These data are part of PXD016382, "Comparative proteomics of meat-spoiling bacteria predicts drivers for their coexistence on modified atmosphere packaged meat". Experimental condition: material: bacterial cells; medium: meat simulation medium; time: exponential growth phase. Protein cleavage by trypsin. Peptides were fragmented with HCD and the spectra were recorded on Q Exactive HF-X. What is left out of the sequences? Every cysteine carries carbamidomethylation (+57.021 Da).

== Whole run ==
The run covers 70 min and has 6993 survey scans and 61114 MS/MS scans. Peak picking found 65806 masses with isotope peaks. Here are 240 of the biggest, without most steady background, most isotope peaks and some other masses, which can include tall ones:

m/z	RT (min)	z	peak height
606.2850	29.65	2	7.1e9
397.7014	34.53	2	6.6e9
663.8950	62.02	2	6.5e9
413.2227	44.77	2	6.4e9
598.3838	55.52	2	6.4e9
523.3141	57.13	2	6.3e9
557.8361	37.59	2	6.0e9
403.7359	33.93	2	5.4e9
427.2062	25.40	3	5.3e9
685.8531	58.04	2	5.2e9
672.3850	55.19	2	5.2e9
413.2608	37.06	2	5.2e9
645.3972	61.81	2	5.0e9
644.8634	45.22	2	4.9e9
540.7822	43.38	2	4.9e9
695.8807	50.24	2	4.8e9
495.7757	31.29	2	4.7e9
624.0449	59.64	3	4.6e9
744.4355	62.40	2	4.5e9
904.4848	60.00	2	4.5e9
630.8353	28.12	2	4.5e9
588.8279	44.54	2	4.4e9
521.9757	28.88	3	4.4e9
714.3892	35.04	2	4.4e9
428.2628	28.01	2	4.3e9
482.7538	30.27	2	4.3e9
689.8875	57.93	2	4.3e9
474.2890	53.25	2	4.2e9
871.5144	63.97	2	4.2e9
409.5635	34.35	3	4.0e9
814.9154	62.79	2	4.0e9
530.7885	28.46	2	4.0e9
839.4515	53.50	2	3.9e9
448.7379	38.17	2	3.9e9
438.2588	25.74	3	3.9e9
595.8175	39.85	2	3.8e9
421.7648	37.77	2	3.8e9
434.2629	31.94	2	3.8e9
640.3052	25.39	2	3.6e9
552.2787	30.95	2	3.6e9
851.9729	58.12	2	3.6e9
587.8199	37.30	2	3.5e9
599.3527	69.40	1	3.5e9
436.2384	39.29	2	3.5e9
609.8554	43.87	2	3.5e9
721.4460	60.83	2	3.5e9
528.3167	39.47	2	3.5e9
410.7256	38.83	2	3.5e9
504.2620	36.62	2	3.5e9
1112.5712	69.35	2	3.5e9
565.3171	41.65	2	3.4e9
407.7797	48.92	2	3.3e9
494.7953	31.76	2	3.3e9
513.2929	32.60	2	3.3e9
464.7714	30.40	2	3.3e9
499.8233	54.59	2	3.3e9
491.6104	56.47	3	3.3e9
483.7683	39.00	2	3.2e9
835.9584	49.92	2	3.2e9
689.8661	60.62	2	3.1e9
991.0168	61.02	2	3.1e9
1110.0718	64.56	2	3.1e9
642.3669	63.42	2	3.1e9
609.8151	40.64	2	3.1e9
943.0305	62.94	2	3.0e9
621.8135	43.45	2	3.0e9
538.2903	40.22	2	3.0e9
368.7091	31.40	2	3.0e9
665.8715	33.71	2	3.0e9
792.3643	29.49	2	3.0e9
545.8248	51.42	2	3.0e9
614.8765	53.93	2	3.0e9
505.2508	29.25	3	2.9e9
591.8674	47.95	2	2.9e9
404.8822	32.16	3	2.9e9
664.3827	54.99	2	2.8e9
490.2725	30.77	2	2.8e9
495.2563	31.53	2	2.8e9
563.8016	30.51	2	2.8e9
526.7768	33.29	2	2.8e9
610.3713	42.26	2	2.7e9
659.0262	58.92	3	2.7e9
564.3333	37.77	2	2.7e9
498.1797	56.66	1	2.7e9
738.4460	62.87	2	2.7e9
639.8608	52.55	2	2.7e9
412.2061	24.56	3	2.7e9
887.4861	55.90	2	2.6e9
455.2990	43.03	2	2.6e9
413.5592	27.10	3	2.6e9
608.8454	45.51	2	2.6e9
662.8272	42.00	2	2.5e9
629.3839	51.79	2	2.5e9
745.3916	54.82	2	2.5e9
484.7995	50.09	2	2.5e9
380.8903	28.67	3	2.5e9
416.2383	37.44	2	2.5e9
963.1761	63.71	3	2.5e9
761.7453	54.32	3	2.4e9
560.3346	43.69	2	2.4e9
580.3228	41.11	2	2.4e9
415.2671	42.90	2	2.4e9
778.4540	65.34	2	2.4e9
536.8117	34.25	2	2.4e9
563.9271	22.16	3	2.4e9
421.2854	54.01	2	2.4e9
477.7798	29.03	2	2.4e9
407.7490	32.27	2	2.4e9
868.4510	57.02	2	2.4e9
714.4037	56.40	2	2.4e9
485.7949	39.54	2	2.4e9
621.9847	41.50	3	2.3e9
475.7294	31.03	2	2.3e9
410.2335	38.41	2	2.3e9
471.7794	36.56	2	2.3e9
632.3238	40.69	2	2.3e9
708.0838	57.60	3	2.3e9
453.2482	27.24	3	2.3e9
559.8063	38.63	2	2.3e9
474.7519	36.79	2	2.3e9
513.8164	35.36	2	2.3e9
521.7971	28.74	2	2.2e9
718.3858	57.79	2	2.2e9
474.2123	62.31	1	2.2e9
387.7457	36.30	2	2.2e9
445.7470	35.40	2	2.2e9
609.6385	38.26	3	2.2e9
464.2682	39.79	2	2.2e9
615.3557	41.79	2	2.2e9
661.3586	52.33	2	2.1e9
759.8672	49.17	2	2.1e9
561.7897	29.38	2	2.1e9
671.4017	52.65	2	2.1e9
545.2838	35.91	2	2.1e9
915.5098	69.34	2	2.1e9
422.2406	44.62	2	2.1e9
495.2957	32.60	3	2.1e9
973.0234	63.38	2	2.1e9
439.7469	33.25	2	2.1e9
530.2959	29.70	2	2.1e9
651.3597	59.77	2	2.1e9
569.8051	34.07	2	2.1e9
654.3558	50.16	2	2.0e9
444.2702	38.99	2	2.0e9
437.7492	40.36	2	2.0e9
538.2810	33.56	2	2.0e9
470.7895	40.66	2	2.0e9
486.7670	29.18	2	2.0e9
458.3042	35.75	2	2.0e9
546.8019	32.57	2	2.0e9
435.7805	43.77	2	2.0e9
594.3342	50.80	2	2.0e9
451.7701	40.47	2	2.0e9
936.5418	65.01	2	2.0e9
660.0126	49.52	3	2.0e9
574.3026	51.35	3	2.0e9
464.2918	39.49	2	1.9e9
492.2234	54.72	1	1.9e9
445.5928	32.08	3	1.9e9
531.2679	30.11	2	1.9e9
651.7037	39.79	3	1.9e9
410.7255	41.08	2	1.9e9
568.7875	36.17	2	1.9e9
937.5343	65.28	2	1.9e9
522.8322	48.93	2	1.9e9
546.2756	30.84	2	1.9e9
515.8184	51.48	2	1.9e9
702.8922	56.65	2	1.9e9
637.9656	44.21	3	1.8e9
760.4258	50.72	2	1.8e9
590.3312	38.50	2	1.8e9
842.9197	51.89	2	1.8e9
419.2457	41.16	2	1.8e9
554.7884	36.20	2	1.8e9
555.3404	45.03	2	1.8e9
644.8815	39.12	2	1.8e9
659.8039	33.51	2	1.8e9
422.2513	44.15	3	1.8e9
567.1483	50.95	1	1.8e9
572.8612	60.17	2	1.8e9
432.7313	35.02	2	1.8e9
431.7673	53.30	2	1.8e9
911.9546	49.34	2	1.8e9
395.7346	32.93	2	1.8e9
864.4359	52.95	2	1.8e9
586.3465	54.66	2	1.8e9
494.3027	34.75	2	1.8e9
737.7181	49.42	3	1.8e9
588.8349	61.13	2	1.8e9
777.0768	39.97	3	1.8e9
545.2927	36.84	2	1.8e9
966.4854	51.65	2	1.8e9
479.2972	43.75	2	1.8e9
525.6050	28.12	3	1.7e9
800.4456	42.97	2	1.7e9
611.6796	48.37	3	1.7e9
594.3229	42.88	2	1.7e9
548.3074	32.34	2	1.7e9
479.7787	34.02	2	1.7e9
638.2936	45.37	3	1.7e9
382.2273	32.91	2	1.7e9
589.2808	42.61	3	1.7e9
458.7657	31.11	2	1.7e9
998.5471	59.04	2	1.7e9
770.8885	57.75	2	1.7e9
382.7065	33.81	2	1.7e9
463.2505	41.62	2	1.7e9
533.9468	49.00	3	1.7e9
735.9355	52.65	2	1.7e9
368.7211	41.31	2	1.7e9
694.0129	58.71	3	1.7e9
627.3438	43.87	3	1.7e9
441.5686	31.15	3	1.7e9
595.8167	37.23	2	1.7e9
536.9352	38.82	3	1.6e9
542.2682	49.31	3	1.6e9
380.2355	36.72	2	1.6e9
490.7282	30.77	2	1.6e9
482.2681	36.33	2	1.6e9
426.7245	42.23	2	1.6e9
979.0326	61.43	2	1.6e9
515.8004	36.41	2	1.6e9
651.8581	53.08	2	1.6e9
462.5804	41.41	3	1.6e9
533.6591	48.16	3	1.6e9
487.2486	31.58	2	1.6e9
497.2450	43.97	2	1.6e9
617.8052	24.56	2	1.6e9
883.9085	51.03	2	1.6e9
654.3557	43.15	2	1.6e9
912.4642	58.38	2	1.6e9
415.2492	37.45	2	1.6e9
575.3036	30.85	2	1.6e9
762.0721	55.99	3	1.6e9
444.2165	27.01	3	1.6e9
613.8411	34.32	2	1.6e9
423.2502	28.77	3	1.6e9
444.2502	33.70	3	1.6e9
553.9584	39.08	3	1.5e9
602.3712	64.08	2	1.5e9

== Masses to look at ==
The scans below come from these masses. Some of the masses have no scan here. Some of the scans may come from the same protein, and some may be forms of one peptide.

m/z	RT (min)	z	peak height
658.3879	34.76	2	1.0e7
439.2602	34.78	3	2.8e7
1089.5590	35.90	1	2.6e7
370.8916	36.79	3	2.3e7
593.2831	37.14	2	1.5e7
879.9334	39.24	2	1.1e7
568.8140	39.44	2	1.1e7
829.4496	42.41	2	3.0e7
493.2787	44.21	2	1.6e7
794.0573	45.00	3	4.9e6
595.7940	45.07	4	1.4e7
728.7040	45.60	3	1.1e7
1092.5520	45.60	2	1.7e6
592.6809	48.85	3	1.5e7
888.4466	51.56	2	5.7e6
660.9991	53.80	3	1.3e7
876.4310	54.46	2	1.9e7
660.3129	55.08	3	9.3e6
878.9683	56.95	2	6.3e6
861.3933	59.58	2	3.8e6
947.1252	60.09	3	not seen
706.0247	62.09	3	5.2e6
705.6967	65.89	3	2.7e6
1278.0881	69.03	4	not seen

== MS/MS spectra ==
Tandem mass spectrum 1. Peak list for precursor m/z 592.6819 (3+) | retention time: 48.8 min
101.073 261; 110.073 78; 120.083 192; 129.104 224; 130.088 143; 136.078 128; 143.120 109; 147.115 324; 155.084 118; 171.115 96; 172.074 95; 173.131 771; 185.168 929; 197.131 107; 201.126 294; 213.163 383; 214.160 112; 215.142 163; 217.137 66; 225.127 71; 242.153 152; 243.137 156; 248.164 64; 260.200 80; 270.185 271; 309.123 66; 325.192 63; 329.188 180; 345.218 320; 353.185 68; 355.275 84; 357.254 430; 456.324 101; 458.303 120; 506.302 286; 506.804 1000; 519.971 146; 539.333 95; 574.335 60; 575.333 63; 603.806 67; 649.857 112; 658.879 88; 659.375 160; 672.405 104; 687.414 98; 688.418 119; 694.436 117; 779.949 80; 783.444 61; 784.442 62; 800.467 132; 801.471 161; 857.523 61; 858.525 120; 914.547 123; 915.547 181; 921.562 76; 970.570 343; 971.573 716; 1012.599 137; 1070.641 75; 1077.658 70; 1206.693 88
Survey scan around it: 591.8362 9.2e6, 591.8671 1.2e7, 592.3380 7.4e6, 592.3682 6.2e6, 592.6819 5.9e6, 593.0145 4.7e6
Best candidate: SIQLQEGVNIHVLPTK [near certain, 99%]
Marked peaks: y1 = 147.115, y2 = 248.164, y3 = 345.218, y4 = 458.303, y6 = 694.436, y8 = 921.562, y10 = 1077.658, y10(2+) = 539.333, y11 = 1206.693, b2 = 201.126, b3 = 329.188, y1-H2O = 129.104, y1-NH3 = 130.088, y5-H2O(2+) = 270.185, y12-H2O(2+) = 658.879, y12-NH3(2+) = 659.375, y14-NH3(2+) = 779.949, a2 = 173.131, immonium Q = 101.073, immonium H = 110.073
Likely interfering peptide: IVGLQTDVPLK/2 at m/z 591.87, with b2 = 213.163, y2 = 260.200, y3 = 357.254, y4 = 456.324, y6 = 672.405, y7 = 800.467, y9 = 970.570

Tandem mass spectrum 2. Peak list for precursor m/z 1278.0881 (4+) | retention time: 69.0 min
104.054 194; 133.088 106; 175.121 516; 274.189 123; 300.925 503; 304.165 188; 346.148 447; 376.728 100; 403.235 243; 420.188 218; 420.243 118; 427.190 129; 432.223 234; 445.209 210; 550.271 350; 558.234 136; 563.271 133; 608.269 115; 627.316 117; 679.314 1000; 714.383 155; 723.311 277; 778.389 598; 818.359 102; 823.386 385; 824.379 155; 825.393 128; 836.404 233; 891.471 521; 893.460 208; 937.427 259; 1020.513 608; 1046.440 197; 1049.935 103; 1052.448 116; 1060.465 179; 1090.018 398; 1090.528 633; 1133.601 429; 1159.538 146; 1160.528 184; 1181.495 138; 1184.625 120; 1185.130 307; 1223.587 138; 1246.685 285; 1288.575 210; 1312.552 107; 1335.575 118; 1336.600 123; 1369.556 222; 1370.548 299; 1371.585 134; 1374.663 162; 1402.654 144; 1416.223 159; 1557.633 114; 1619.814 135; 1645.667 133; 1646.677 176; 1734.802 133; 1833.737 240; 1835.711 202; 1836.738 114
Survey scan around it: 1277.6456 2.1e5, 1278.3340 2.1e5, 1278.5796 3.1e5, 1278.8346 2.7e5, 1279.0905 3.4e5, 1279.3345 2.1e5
Best candidate: not identified

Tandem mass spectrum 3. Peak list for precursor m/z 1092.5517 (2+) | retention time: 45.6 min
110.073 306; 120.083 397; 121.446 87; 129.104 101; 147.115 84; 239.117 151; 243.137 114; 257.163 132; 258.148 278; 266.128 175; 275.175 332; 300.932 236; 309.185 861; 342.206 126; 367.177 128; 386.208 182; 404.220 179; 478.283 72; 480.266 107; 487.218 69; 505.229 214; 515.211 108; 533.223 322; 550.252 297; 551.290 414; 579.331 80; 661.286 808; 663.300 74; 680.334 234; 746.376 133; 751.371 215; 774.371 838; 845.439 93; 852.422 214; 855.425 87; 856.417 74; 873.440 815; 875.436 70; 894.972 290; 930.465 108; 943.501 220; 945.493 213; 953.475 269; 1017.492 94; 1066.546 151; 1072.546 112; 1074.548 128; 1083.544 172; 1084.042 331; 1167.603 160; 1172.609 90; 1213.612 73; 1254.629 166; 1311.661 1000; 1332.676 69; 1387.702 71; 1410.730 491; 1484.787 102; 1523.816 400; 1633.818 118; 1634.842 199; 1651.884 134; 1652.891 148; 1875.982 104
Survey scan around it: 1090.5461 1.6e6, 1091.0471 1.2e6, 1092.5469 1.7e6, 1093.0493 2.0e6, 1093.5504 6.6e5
Best candidate: MYTHQLVGSTLTTAEFEQK [near certain, 99%]
Marked peaks: y1 = 147.115, y2 = 275.175, y3 = 404.220, y4 = 551.290, y5 = 680.334, y6 = 751.371, y7 = 852.422, y8 = 953.475, y9 = 1066.546, y10 = 1167.603, y11 = 1254.629, y12 = 1311.661, y13 = 1410.730, y14 = 1523.816, y15 = 1651.884, y16(2+) = 894.972, y17(2+) = 945.493, b4 = 533.223, b5 = 661.286, b6 = 774.371, b7 = 873.440, b8 = 930.465, b9 = 1017.492, b12 = 1332.676, b15 = 1633.818, y1-H2O = 129.104, y2-H2O = 257.163, y2-NH3 = 258.148, y3-H2O = 386.208, y15-NH3 = 1634.842, b4-H2O = 515.211, b7-H2O = 855.425, b7-NH3 = 856.417, b11-H2O = 1213.612, a4 = 505.229, a6 = 746.376, prec-H2O(2+) = 1083.544, prec-NH3(2+) = 1084.042, int. TH = 239.117, int. HQ = 266.128, int. THQ = 367.177, int. HQLV = 478.283, int. THQL = 480.266, immonium H = 110.073, immonium F = 120.083, y15 13C = 1652.891

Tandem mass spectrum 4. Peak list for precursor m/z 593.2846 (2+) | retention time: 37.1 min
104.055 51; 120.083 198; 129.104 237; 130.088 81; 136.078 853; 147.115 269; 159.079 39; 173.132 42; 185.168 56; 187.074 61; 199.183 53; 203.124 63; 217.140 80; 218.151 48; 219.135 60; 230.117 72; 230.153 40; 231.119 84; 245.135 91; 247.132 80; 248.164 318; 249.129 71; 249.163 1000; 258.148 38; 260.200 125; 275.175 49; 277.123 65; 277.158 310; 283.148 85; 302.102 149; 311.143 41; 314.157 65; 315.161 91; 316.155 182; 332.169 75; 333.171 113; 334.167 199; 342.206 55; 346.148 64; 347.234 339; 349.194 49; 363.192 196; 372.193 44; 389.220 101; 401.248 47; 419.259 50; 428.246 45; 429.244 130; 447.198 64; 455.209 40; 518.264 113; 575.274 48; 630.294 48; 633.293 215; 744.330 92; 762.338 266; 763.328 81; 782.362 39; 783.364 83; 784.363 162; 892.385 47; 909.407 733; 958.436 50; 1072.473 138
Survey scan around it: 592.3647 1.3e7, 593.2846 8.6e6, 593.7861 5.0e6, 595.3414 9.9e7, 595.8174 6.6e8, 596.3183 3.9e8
Best candidate: LYFEDENQK [near certain, 99%]
Marked peaks: y1 = 147.115, y2 = 275.175, y3 = 389.220, y4 = 518.264, y5 = 633.293, y6 = 762.338, y7 = 909.407, y7(2+) = 455.209, y8 = 1072.473, b2 = 277.158, y1-H2O = 129.104, y1-NH3 = 130.088, y2-NH3 = 258.148, y3-NH3 = 372.193, y6-H2O = 744.330, y7-NH3 = 892.385, a2 = 249.163, int. FE-CO = 249.129, int. FE = 277.123, int. YF-CO = 283.148, int. YF = 311.143, immonium F = 120.083, immonium Y = 136.078

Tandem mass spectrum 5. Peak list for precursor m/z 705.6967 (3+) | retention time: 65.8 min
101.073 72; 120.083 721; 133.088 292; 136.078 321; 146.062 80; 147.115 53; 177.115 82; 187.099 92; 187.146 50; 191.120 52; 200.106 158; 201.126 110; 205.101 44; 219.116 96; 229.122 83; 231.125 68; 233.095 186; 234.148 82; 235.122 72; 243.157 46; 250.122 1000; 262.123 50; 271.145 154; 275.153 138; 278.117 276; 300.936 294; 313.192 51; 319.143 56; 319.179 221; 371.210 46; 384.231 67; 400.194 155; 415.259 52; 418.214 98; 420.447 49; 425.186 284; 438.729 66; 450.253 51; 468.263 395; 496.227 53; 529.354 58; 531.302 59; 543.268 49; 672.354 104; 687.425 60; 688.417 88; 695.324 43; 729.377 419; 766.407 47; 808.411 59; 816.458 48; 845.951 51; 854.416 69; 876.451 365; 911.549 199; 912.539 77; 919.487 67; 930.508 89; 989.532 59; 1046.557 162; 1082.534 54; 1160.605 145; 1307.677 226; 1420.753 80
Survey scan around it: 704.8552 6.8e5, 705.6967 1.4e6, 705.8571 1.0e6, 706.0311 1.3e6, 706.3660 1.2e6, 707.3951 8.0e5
Best candidate: NYFAAQIFNGLFGGFPHSK [near certain, 99%]
Marked peaks: y1 = 147.115, y2 = 234.148, y3 = 371.210, y4 = 468.263, y6 = 672.354, y7 = 729.377, y8 = 876.451, y8(2+) = 438.729, y9 = 989.532, y10 = 1046.557, y11 = 1160.605, y12 = 1307.677, y13 = 1420.753, y16(2+) = 845.951, y17(2+) = 919.487, b2 = 278.117, b3 = 425.186, b4 = 496.227, b6 = 695.324, b7 = 808.411, y4-H2O = 450.253, y14-NH3(2+) = 766.407, a2 = 250.122, int. FA-CO = 191.120, int. AQ = 200.106, int. FG = 205.101, int. FA = 219.116, int. PH = 235.122, int. FN = 262.123, int. AAQ = 271.145, int. AQI = 313.192, int. FNG = 319.143, int. AAQI = 384.231, int. FAAQ = 418.214, immonium Q = 101.073, immonium F = 120.083, immonium Y = 136.078

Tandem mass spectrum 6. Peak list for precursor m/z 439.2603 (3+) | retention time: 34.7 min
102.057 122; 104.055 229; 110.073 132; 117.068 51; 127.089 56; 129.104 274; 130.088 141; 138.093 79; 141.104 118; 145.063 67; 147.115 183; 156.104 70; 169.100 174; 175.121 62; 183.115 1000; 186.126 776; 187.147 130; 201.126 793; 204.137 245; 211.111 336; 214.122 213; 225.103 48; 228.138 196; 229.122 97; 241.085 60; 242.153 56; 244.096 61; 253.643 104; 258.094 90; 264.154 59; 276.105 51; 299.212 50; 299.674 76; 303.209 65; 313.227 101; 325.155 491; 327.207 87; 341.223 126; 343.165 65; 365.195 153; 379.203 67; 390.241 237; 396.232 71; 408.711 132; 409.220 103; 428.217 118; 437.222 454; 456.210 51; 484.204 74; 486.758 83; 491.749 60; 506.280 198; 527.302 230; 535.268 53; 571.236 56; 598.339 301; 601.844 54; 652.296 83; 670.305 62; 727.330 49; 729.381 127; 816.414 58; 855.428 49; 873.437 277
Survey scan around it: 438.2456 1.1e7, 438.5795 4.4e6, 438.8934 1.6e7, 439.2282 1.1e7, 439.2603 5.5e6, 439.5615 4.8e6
Best candidate: INEVTKEEIIK [very likely, 90%]
Marked peaks: y1 = 147.115, y3(2+) = 187.147, y10(2+) = 601.844, b2 = 228.138, y1-NH3 = 130.088, b2-NH3 = 211.111

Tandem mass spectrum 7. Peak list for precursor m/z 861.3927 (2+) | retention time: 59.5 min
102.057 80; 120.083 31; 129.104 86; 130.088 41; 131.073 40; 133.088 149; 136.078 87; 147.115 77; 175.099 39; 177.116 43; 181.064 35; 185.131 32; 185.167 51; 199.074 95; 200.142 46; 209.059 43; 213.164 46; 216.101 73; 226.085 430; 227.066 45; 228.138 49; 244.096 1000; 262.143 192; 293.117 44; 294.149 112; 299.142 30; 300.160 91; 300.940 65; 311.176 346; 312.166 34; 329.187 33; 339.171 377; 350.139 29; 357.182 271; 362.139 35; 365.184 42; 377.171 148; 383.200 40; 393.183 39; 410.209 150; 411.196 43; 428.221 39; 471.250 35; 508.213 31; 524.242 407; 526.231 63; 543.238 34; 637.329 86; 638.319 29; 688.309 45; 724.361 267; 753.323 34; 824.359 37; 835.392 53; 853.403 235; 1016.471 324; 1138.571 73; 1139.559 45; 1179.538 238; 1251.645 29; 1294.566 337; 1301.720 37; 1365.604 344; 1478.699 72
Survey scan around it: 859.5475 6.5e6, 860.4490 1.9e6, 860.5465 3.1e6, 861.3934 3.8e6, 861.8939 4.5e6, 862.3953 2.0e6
Best candidate: ENIADYYESIFDDK [near certain, 99%]
Marked peaks: y1 = 147.115, y2 = 262.143, y3 = 377.171, y4 = 524.242, y5 = 637.329, y6 = 724.361, y7 = 853.403, y8 = 1016.471, y9 = 1179.538, y10 = 1294.566, y11 = 1365.604, y12 = 1478.699, b2 = 244.096, b3 = 357.182, b4 = 428.221, y1-H2O = 129.104, y1-NH3 = 130.088, y7-H2O = 835.392, b2-H2O = 226.085, b2-NH3 = 227.066, b3-H2O = 339.171, b4-H2O = 410.209, b4-NH3 = 411.196, b6-H2O = 688.309, a1 = 102.057, a2 = 216.101, a3 = 329.187, int. IA = 185.131, int. NI-CO = 200.142, int. NI = 228.138, int. YE = 293.117, int. IAD = 300.160, int. ADY = 350.139, immonium F = 120.083, immonium Y = 136.078

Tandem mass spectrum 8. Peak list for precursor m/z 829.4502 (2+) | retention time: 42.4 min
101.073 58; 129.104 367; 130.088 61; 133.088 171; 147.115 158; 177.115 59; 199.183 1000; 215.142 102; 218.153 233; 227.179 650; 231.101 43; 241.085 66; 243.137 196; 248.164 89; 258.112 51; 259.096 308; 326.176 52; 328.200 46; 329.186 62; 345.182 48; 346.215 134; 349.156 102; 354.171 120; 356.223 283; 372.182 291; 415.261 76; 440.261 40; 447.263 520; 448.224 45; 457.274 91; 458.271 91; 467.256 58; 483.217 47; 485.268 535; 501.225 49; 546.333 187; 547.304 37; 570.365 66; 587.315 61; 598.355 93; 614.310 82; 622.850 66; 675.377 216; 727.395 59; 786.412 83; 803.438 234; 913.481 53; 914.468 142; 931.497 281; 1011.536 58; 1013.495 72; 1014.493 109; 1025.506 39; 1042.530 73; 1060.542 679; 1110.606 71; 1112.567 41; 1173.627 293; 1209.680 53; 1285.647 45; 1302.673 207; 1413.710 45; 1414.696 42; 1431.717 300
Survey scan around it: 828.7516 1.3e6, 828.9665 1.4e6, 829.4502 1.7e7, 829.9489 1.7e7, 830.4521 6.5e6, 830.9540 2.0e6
Best candidate: LIEEIEQQEVTQAK [near certain, 99%]
Marked peaks: y1 = 147.115, y2 = 218.153, y3 = 346.215, y4 = 447.263, y5 = 546.333, y6 = 675.377, y7 = 803.438, y8 = 931.497, y9 = 1060.542, y10 = 1173.627, y10(2+) = 587.315, y11 = 1302.673, y12 = 1431.717, b2 = 227.179, b3 = 356.223, b4 = 485.268, b5 = 598.355, b6 = 727.395, b9 = 1112.567, y1-H2O = 129.104, y1-NH3 = 130.088, y3-H2O = 328.200, y3-NH3 = 329.186, y7-NH3 = 786.412, y8-H2O = 913.481, y8-NH3 = 914.468, y9-H2O = 1042.530, y11-NH3 = 1285.647, y12-H2O = 1413.710, y12-NH3 = 1414.696, b4-H2O = 467.256, a2 = 199.183, a4 = 457.274, int. IE-CO = 215.142, int. EE-CO = 231.101, int. EE-H2O = 241.085, int. IE = 243.137, int. EQ = 258.112, int. EE = 259.096, int. IEE-H2O = 354.171, int. IEE = 372.182, int. EEIE = 501.225, immonium Q = 101.073
Likely interfering peptide: GYQVVVVDNLQTGHK/2 at m/z 828.95, with b3 = 349.156, b4 = 448.224, y9 = 1011.536, y10 = 1110.606, y11 = 1209.680

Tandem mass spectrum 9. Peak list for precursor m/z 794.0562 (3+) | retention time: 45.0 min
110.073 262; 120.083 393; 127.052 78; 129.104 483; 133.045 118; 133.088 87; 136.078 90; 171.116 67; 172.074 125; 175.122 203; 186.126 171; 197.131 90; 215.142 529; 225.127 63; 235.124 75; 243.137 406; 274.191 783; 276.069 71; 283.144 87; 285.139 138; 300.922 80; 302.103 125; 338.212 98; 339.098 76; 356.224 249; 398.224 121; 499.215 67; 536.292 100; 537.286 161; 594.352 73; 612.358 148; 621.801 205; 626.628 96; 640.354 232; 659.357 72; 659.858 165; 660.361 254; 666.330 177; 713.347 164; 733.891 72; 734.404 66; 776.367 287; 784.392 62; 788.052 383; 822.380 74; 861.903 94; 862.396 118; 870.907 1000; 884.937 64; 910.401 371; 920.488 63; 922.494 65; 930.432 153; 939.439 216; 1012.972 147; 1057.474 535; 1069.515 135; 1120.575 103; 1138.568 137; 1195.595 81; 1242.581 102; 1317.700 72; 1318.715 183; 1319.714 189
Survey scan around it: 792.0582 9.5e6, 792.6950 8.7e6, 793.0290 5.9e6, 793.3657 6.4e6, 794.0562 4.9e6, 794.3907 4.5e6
Best candidate: EILFHPNATDGKFDEETFNR [near certain, 99%]
Marked peaks: y1 = 175.122, y4 = 537.286, y5 = 666.330, y7 = 910.401, y8 = 1057.474, y10(2+) = 621.801, y14(2+) = 822.380, y15(2+) = 870.907, y16(2+) = 939.439, y17(2+) = 1012.972, y18(2+) = 1069.515, y18(3+) = 713.347, b2 = 243.137, b3 = 356.224, b5 = 640.354, b8 = 922.494, b10 = 1138.568, b11 = 1195.595, y15-H2O(2+) = 861.903, y15-NH3(2+) = 862.396, y16-H2O(2+) = 930.432, b2-H2O = 225.127, b3-H2O = 338.212, b14-H2O(2+) = 784.392, a2 = 215.142, a5 = 612.358, prec-H2O(3+) = 788.052, int. GK = 186.126, int. HP = 235.124, int. PNA = 283.144, int. FH = 285.139, int. LFH = 398.224, immonium H = 110.073, immonium F = 120.083

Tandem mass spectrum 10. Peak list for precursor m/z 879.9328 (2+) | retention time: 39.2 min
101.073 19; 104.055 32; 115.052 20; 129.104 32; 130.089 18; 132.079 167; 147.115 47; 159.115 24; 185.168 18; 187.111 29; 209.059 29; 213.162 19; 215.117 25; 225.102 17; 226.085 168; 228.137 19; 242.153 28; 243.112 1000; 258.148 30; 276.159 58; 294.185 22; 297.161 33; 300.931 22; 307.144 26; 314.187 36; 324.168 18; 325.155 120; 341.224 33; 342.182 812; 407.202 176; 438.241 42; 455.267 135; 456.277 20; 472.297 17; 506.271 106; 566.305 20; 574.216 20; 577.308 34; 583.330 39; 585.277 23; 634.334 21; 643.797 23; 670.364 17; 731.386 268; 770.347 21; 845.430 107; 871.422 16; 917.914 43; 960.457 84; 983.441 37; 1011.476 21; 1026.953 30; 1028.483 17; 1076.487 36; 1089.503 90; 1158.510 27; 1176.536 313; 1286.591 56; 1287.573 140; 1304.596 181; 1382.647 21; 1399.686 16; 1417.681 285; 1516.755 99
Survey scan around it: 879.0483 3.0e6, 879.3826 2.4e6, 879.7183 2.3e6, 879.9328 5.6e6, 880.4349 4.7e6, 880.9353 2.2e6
Best candidate: NQVLQSEDNPGAVMEK [near certain, 99%]
Marked peaks: y1 = 147.115, y2 = 276.159, y3 = 407.202, y4 = 506.271, y5 = 577.308, y6 = 634.334, y7 = 731.386, y8 = 845.430, y9 = 960.457, y10 = 1089.503, y11 = 1176.536, y12 = 1304.596, y13 = 1417.681, y14 = 1516.755, b2 = 243.112, b3 = 342.182, b4 = 455.267, b5 = 583.330, b6 = 670.364, b9 = 1028.483, y1-H2O = 129.104, y1-NH3 = 130.089, y2-H2O = 258.148, y12-H2O = 1286.591, y12-NH3 = 1287.573, y12-H2O(2+) = 643.797, b2-H2O = 225.102, b2-NH3 = 226.085, b3-H2O = 324.168, b3-NH3 = 325.155, b4-NH3 = 438.241, b5-NH3 = 566.305, a2 = 215.117, a3 = 314.187, prec-NH3(2+) = 871.422, int. VL-CO = 185.168, int. VL = 213.162, int. QV = 228.137, int. LQ = 242.153, int. QVL = 341.224, int. PGAVME = 585.277, immonium Q = 101.073, immonium M = 104.055

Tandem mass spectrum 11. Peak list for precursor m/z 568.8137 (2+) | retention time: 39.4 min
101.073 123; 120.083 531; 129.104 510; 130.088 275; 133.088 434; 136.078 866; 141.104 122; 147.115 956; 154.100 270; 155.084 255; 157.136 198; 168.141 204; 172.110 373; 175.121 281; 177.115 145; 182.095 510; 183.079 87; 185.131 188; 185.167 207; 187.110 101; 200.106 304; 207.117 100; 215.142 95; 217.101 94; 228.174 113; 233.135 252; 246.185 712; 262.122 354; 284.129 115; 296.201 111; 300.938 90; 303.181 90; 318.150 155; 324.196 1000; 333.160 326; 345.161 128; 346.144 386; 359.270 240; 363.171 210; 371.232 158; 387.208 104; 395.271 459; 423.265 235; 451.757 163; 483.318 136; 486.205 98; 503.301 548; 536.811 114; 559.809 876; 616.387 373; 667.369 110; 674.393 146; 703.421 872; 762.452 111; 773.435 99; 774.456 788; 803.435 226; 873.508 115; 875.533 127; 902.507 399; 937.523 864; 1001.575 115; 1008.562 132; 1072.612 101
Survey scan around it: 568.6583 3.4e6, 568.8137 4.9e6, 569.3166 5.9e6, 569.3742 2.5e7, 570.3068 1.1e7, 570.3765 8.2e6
Best candidate: QAYASLSLQR [near certain, 99%]
Marked peaks: y1 = 175.121, y2 = 303.181, y4 = 503.301, y5 = 616.387, y6 = 703.421, y7 = 774.456, y8 = 937.523, y9 = 1008.562, b2 = 200.106, b3 = 363.171, b2-H2O = 182.095, b2-NH3 = 183.079, b3-H2O = 345.161, b3-NH3 = 346.144, a1 = 101.073, a2 = 172.110, prec-H2O(2+) = 559.809, immonium Y = 136.078

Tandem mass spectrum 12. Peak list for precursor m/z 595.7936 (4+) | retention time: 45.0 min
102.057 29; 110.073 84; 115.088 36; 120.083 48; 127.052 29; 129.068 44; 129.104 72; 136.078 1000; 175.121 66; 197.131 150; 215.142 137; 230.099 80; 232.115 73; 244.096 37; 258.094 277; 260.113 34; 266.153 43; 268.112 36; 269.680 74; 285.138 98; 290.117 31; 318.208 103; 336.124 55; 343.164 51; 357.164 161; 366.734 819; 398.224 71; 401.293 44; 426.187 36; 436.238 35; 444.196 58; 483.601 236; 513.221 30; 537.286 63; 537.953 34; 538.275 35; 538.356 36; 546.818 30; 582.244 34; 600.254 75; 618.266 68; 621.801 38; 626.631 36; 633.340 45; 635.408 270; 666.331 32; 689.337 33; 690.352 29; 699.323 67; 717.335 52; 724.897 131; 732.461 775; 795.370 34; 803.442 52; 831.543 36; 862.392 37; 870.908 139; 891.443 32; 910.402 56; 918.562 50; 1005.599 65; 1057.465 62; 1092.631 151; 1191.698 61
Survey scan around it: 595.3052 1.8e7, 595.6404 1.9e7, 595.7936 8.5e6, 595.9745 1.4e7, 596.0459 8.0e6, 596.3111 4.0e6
The same neutral mass as scan 9, in a different charge state and at about the same time. The peaks in common include that scan's y1, y4, y5, y7, y8, y10(2+) and y15(2+).
Best candidate: EILFHPNATDGKFDEETFNR [very likely, 90%]
Marked peaks: y1 = 175.121, y3 = 436.238, y4 = 537.286, y5 = 666.331, y6 = 795.370, y7 = 910.402, y8 = 1057.465, y10(2+) = 621.801, y15(2+) = 870.908, y16(3+) = 626.631, y15-NH3(2+) = 862.392, a1 = 102.057, a2 = 215.142, immonium H = 110.073, immonium F = 120.083
Likely interfering peptide: GDYPCVSSSVPPHLLR/3 at m/z 595.31, with b3 = 336.124, y3 = 401.293, y4 = 538.356, y5 = 635.408, y6 = 732.461, y8 = 918.562, y9 = 1005.599, y10 = 1092.631, y11 = 1191.698

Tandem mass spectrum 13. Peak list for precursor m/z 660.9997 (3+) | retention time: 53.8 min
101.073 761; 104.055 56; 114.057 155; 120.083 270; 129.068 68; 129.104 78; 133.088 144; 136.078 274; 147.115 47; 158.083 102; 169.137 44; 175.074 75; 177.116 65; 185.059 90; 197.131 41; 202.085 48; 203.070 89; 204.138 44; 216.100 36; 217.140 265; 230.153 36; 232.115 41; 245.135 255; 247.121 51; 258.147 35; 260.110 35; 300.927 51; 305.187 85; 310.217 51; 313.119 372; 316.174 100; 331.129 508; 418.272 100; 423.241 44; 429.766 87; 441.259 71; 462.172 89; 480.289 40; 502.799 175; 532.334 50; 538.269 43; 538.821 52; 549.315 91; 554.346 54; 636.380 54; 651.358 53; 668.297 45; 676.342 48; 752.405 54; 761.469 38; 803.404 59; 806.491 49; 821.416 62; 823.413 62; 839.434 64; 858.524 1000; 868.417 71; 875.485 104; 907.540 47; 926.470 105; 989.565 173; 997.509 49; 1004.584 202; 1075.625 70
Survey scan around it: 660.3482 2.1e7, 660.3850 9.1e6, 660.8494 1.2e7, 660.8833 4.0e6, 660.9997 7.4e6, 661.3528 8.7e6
Best candidate: EKESLAYYASSTLDTFR [very likely, 90%]
Marked peaks: y3 = 423.241, y4 = 538.269, y5 = 651.358, y6 = 752.405, y7 = 839.434, y8 = 926.470, y9 = 997.509, b2 = 258.147, b7 = 821.416, b7-H2O = 803.404, a2 = 230.153, immonium F = 120.083, immonium Y = 136.078
Likely interfering peptide: DSQMPVLMLSAK/2 at m/z 660.34, with y1 = 147.115, b2 = 203.070, y3 = 305.187, b3 = 331.129, y4 = 418.272, b4 = 462.172, y5 = 549.315, y7 = 761.469, y8 = 858.524, y9 = 989.565

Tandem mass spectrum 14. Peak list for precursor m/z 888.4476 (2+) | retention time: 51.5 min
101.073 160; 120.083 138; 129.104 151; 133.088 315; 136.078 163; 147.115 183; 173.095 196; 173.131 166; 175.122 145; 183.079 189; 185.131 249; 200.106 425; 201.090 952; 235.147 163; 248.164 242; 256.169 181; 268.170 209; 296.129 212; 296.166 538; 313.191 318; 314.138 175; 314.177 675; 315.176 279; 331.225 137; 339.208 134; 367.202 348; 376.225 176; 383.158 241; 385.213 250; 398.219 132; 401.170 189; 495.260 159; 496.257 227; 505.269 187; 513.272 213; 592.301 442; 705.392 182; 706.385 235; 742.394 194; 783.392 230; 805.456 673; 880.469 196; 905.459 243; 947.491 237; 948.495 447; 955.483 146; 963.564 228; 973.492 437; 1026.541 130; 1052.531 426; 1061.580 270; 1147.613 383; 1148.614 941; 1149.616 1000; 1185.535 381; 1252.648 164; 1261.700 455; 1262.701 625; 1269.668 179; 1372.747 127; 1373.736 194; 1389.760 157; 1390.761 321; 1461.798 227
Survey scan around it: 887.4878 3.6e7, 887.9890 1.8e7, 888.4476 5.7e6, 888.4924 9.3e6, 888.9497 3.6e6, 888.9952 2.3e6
Best candidate: [Gln->pyro-Glu]-QVPSESIFYTAATHNK [very likely, 90%]
Marked peaks: y1 = 147.115, y3 = 398.219, y7 = 742.394, y8 = 905.459, y9 = 1052.531, y11 = 1252.648, y14(2+) = 783.392, y1-H2O = 129.104, y10-H2O = 1147.613, immonium Q = 101.073, immonium F = 120.083, immonium Y = 136.078

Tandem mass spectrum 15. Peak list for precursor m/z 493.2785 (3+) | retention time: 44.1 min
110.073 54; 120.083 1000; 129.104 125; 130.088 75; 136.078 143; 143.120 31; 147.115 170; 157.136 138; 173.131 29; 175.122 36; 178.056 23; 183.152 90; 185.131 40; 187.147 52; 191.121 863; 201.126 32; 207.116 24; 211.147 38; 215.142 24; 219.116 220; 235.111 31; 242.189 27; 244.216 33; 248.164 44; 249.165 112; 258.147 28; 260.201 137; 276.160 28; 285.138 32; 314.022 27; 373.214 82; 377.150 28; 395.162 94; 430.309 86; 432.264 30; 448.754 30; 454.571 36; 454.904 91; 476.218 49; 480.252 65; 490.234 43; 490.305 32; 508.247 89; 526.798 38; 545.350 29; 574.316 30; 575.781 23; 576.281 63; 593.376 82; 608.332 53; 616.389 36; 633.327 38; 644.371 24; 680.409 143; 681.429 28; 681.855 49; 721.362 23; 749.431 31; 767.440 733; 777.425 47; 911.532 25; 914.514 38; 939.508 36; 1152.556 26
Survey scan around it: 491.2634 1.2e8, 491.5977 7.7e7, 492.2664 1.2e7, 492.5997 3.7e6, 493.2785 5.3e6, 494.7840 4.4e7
Best candidate: unidentified

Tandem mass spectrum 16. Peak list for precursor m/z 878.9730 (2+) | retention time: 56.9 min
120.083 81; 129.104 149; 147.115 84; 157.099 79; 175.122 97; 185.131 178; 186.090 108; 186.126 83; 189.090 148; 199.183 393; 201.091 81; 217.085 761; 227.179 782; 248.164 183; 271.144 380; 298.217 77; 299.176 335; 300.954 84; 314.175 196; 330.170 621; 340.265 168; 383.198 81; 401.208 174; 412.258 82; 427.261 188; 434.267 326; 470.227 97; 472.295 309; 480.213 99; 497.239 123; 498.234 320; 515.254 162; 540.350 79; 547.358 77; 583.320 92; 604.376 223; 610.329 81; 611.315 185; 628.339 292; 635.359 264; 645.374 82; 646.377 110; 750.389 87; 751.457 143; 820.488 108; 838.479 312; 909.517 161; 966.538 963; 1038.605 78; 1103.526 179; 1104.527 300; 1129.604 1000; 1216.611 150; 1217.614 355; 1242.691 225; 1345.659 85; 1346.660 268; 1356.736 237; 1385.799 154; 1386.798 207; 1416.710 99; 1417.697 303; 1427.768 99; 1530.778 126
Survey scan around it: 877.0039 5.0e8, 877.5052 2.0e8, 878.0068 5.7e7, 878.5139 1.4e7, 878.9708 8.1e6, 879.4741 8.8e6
Best candidate: SELANLYGASFGLSVTK [near certain, 99%]
Marked peaks: y1 = 147.115, y2 = 248.164, y4 = 434.267, y5 = 547.358, y6 = 604.376, y8 = 838.479, y9 = 909.517, y10 = 966.538, y11 = 1129.604, y12 = 1242.691, y13 = 1356.736, y14 = 1427.768, b2 = 217.085, b3 = 330.170, b4 = 401.208, b5 = 515.254, b6 = 628.339, y1-H2O = 129.104, b4-H2O = 383.198, b5-H2O = 497.239, b6-H2O = 610.329, b6-NH3 = 611.315, a2 = 189.090, int. LA = 185.131, int. AN = 186.090, int. LAN = 299.176, int. ELA = 314.175, immonium F = 120.083

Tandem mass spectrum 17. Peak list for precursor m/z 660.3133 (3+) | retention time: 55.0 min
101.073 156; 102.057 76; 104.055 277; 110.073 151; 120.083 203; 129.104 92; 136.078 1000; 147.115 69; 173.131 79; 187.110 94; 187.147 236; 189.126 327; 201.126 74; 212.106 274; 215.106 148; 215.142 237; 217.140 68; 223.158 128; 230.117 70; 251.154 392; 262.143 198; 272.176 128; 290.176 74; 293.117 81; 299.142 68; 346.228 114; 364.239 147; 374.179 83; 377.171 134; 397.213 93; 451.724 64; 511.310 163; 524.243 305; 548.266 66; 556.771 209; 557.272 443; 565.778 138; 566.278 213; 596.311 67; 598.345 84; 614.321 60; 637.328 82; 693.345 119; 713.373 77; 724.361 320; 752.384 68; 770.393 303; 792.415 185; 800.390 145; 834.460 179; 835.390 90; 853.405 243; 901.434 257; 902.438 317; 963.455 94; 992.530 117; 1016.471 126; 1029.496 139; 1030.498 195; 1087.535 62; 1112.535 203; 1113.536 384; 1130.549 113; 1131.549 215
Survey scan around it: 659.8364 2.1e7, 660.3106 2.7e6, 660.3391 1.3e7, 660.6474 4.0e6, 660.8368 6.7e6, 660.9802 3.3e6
Against scan 7, the neutral mass is about 257.15 Da heavier. The peaks in common include that scan's y1, y2, y3, y4, y5, y6, y7 and y8. Shifted by that mass: that scan's b3 to 614.321 (b5 here).
Best candidate: EKENIADYYESIFDDK [near certain, 99%]
Marked peaks: y1 = 147.115, y2 = 262.143, y3 = 377.171, y4 = 524.243, y5 = 637.328, y6 = 724.361, y7 = 853.405, y8 = 1016.471, b5 = 614.321, b7 = 800.390, b8 = 963.455, y1-H2O = 129.104, y7-H2O = 835.390, b5-H2O = 596.311, a1 = 102.057, immonium F = 120.083, immonium Y = 136.078

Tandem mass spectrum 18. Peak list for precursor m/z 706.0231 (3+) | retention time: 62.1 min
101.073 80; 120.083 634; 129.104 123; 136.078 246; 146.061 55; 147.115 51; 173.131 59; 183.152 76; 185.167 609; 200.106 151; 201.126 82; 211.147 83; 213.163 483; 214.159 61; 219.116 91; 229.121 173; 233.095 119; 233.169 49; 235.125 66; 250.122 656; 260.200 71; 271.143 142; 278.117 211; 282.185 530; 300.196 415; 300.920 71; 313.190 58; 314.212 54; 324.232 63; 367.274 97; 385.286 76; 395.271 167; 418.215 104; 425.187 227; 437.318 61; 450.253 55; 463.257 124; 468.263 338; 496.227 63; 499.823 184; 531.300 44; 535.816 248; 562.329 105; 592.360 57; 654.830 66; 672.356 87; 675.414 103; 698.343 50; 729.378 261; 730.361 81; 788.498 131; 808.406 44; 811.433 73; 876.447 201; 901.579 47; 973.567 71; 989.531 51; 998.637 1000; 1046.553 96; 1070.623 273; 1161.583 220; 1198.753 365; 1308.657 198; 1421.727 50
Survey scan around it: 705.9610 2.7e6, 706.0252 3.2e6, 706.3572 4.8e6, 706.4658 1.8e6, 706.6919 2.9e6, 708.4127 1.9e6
Compared with scan 5, this peptide measures about 0.98 Da heavier. The peaks in common include scan 5's b7, y1, y4, y6, y7, y8, y9 and y10. Moved by the same mass: that scan's y11 to 1161.583, y12 to 1308.657, y13 to 1421.727.
Best candidate: NYFAAQIFN[Deamidated]GLFGGFPHSK [near certain, 99%]
Marked peaks: y1 = 147.115, y4 = 468.263, y6 = 672.356, y7 = 729.378, y8 = 876.447, y9 = 989.531, y10 = 1046.553, y11 = 1161.583, y12 = 1308.657, y12(2+) = 654.830, y13 = 1421.727, b2 = 278.117, b3 = 425.187, b4 = 496.227, b7 = 808.406, y1-H2O = 129.104, y4-H2O = 450.253, a2 = 250.122, int. AAQ = 271.143, int. AQI = 313.190, int. FAAQ = 418.215, immonium Q = 101.073, immonium F = 120.083, immonium Y = 136.078

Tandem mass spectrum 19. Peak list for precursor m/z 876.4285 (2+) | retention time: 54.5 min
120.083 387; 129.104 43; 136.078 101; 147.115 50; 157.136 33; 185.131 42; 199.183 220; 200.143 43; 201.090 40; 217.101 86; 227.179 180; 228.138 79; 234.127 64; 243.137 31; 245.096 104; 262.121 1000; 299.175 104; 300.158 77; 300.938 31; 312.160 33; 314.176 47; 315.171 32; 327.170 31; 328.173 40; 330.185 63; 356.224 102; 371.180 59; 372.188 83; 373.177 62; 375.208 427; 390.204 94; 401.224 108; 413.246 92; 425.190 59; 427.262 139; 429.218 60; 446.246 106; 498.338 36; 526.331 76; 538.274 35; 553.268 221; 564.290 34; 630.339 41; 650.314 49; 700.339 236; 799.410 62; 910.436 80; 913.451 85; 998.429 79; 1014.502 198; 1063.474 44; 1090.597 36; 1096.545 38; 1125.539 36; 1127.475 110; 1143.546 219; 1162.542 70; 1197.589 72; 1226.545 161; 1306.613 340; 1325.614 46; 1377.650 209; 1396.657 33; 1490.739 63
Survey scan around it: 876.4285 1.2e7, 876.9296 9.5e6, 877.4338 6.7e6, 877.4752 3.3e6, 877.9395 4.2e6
Best candidate: FNLAYETNVFYQDK [near certain, 99%]
Marked peaks: y1 = 147.115, y3 = 390.204, y4 = 553.268, y5 = 700.339, y6 = 799.410, y7 = 913.451, y8 = 1014.502, y9 = 1143.546, y10 = 1306.613, y11 = 1377.650, y12 = 1490.739, b2 = 262.121, b3 = 375.208, b4 = 446.246, y1-H2O = 129.104, y3-H2O = 372.188, y3-NH3 = 373.177, y9-H2O = 1125.539, b2-NH3 = 245.096, b4-NH3 = 429.218, a2 = 234.127, int. LA-CO = 157.136, int. LA = 185.131, int. NL-CO = 200.143, int. NL = 228.138, int. NLA = 299.175, int. TNV = 315.171, int. VFYQ = 538.274, immonium F = 120.083, immonium Y = 136.078
Likely interfering peptide: LIEAVVETDEDLMM[Oxidation]K/2 at m/z 876.44, with b2 = 227.179, b3 = 356.224, b4 = 427.262, b5 = 526.331, y8 = 998.429, y9 = 1127.475, y10 = 1226.545, y11 = 1325.614, y12 = 1396.657

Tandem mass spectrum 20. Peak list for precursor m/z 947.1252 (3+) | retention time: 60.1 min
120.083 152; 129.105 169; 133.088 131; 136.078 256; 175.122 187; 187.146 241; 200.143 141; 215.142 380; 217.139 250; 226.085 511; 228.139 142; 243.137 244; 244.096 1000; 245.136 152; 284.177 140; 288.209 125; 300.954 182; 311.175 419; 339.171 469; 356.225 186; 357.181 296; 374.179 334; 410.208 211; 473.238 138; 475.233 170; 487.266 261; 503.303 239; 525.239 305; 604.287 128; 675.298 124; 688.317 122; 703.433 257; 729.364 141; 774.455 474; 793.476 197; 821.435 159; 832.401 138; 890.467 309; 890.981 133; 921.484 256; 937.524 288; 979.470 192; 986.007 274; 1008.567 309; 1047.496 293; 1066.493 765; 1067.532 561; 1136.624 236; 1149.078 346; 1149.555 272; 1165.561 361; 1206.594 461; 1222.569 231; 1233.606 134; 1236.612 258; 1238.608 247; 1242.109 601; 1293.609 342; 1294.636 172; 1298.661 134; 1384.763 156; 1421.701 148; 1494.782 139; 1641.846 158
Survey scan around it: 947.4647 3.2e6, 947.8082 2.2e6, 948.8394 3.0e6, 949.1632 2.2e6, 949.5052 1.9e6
Relative to scan 7, this peptide measures about 1117.58 Da heavier. Recurring here: that scan's b2 and b3. Moved by the same mass: that scan's y3 to 1494.782 (y13 here), y4 to 1641.846 (y14 here).
Best candidate: ENIADYYESIFDDKQAYASLSLQR [very likely, 90%]
Marked peaks: y1 = 175.122, y4 = 503.303, y6 = 703.433, y7 = 774.455, y8 = 937.524, y9 = 1008.567, y10 = 1136.624, y13 = 1494.782, y14 = 1641.846, y14(2+) = 821.435, y16(2+) = 921.484, y17(2+) = 986.007, y18(2+) = 1067.532, y19(2+) = 1149.078, y20(2+) = 1206.594, y21(2+) = 1242.109, y22(2+) = 1298.661, b2 = 244.096, b3 = 357.181, y21-NH3(2+) = 1233.606, b2-H2O = 226.085, b3-H2O = 339.171, b4-H2O = 410.208, b5-H2O = 525.239, b6-H2O = 688.317, int. NI-CO = 200.143, int. NI = 228.139, immonium F = 120.083, immonium Y = 136.078

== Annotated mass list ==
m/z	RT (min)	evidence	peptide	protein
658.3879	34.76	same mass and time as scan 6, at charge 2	INEVTKEEIIK	Insulinase family protein (A0A5F0MDD5)
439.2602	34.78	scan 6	INEVTKEEIIK	Insulinase family protein (A0A5F0MDD5)
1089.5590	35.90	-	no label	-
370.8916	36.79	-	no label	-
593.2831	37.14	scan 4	LYFEDENQK	Insulinase family protein (A0A5F0MDD5)
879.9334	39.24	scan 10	NQVLQSEDNPGAVMEK	Insulinase family protein (A0A5F0MDD5)
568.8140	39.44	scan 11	QAYASLSLQR	Insulinase family protein (A0A5F0MDD5)
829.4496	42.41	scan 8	LIEEIEQQEVTQAK	Insulinase family protein (A0A5F0MDD5)
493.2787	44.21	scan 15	no label	-
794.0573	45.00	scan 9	EILFHPNATDGKFDEETFNR	Insulinase family protein (A0A5F0MDD5)
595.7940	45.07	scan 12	EILFHPNATDGKFDEETFNR	Insulinase family protein (A0A5F0MDD5)
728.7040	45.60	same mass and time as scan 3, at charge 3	MYTHQLVGSTLTTAEFEQK	Insulinase family protein (A0A5F0MDD5)
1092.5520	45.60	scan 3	MYTHQLVGSTLTTAEFEQK	Insulinase family protein (A0A5F0MDD5)
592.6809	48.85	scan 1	SIQLQEGVNIHVLPTK	Insulinase family protein (A0A5F0MDD5)
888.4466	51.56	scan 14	[Gln->pyro-Glu]-QVPSESIFYTAATHNK	Insulinase family protein (A0A5F0MDD5)
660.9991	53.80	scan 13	EKESLAYYASSTLDTFR	Insulinase family protein (A0A5F0MDD5)
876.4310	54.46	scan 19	FNLAYETNVFYQDK	Insulinase family protein (A0A5F0MDD5)
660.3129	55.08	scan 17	EKENIADYYESIFDDK	Insulinase family protein (A0A5F0MDD5)
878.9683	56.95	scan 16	SELANLYGASFGLSVTK	Insulinase family protein (A0A5F0MDD5)
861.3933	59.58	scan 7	ENIADYYESIFDDK	Insulinase family protein (A0A5F0MDD5)
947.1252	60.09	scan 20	ENIADYYESIFDDKQAYASLSLQR	Insulinase family protein (A0A5F0MDD5)
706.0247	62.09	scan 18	NYFAAQIFN[Deamidated]GLFGGFPHSK	Insulinase family protein (A0A5F0MDD5)
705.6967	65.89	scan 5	NYFAAQIFNGLFGGFPHSK	Insulinase family protein (A0A5F0MDD5)
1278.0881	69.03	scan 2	no label	-

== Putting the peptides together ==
- Scans 1, 3, 4, 5, 6, 7, 8, 9, 10, 11, 12, 13, 14, 16, 17, 18, 19 and 20: 16 peptides of Insulinase family protein (CKN69_12495, A0A5F0MDD5). These scans cover residues 2-17, 62-78, 113-167, 224-286, 293-309 and 356-401 of its 420 residues.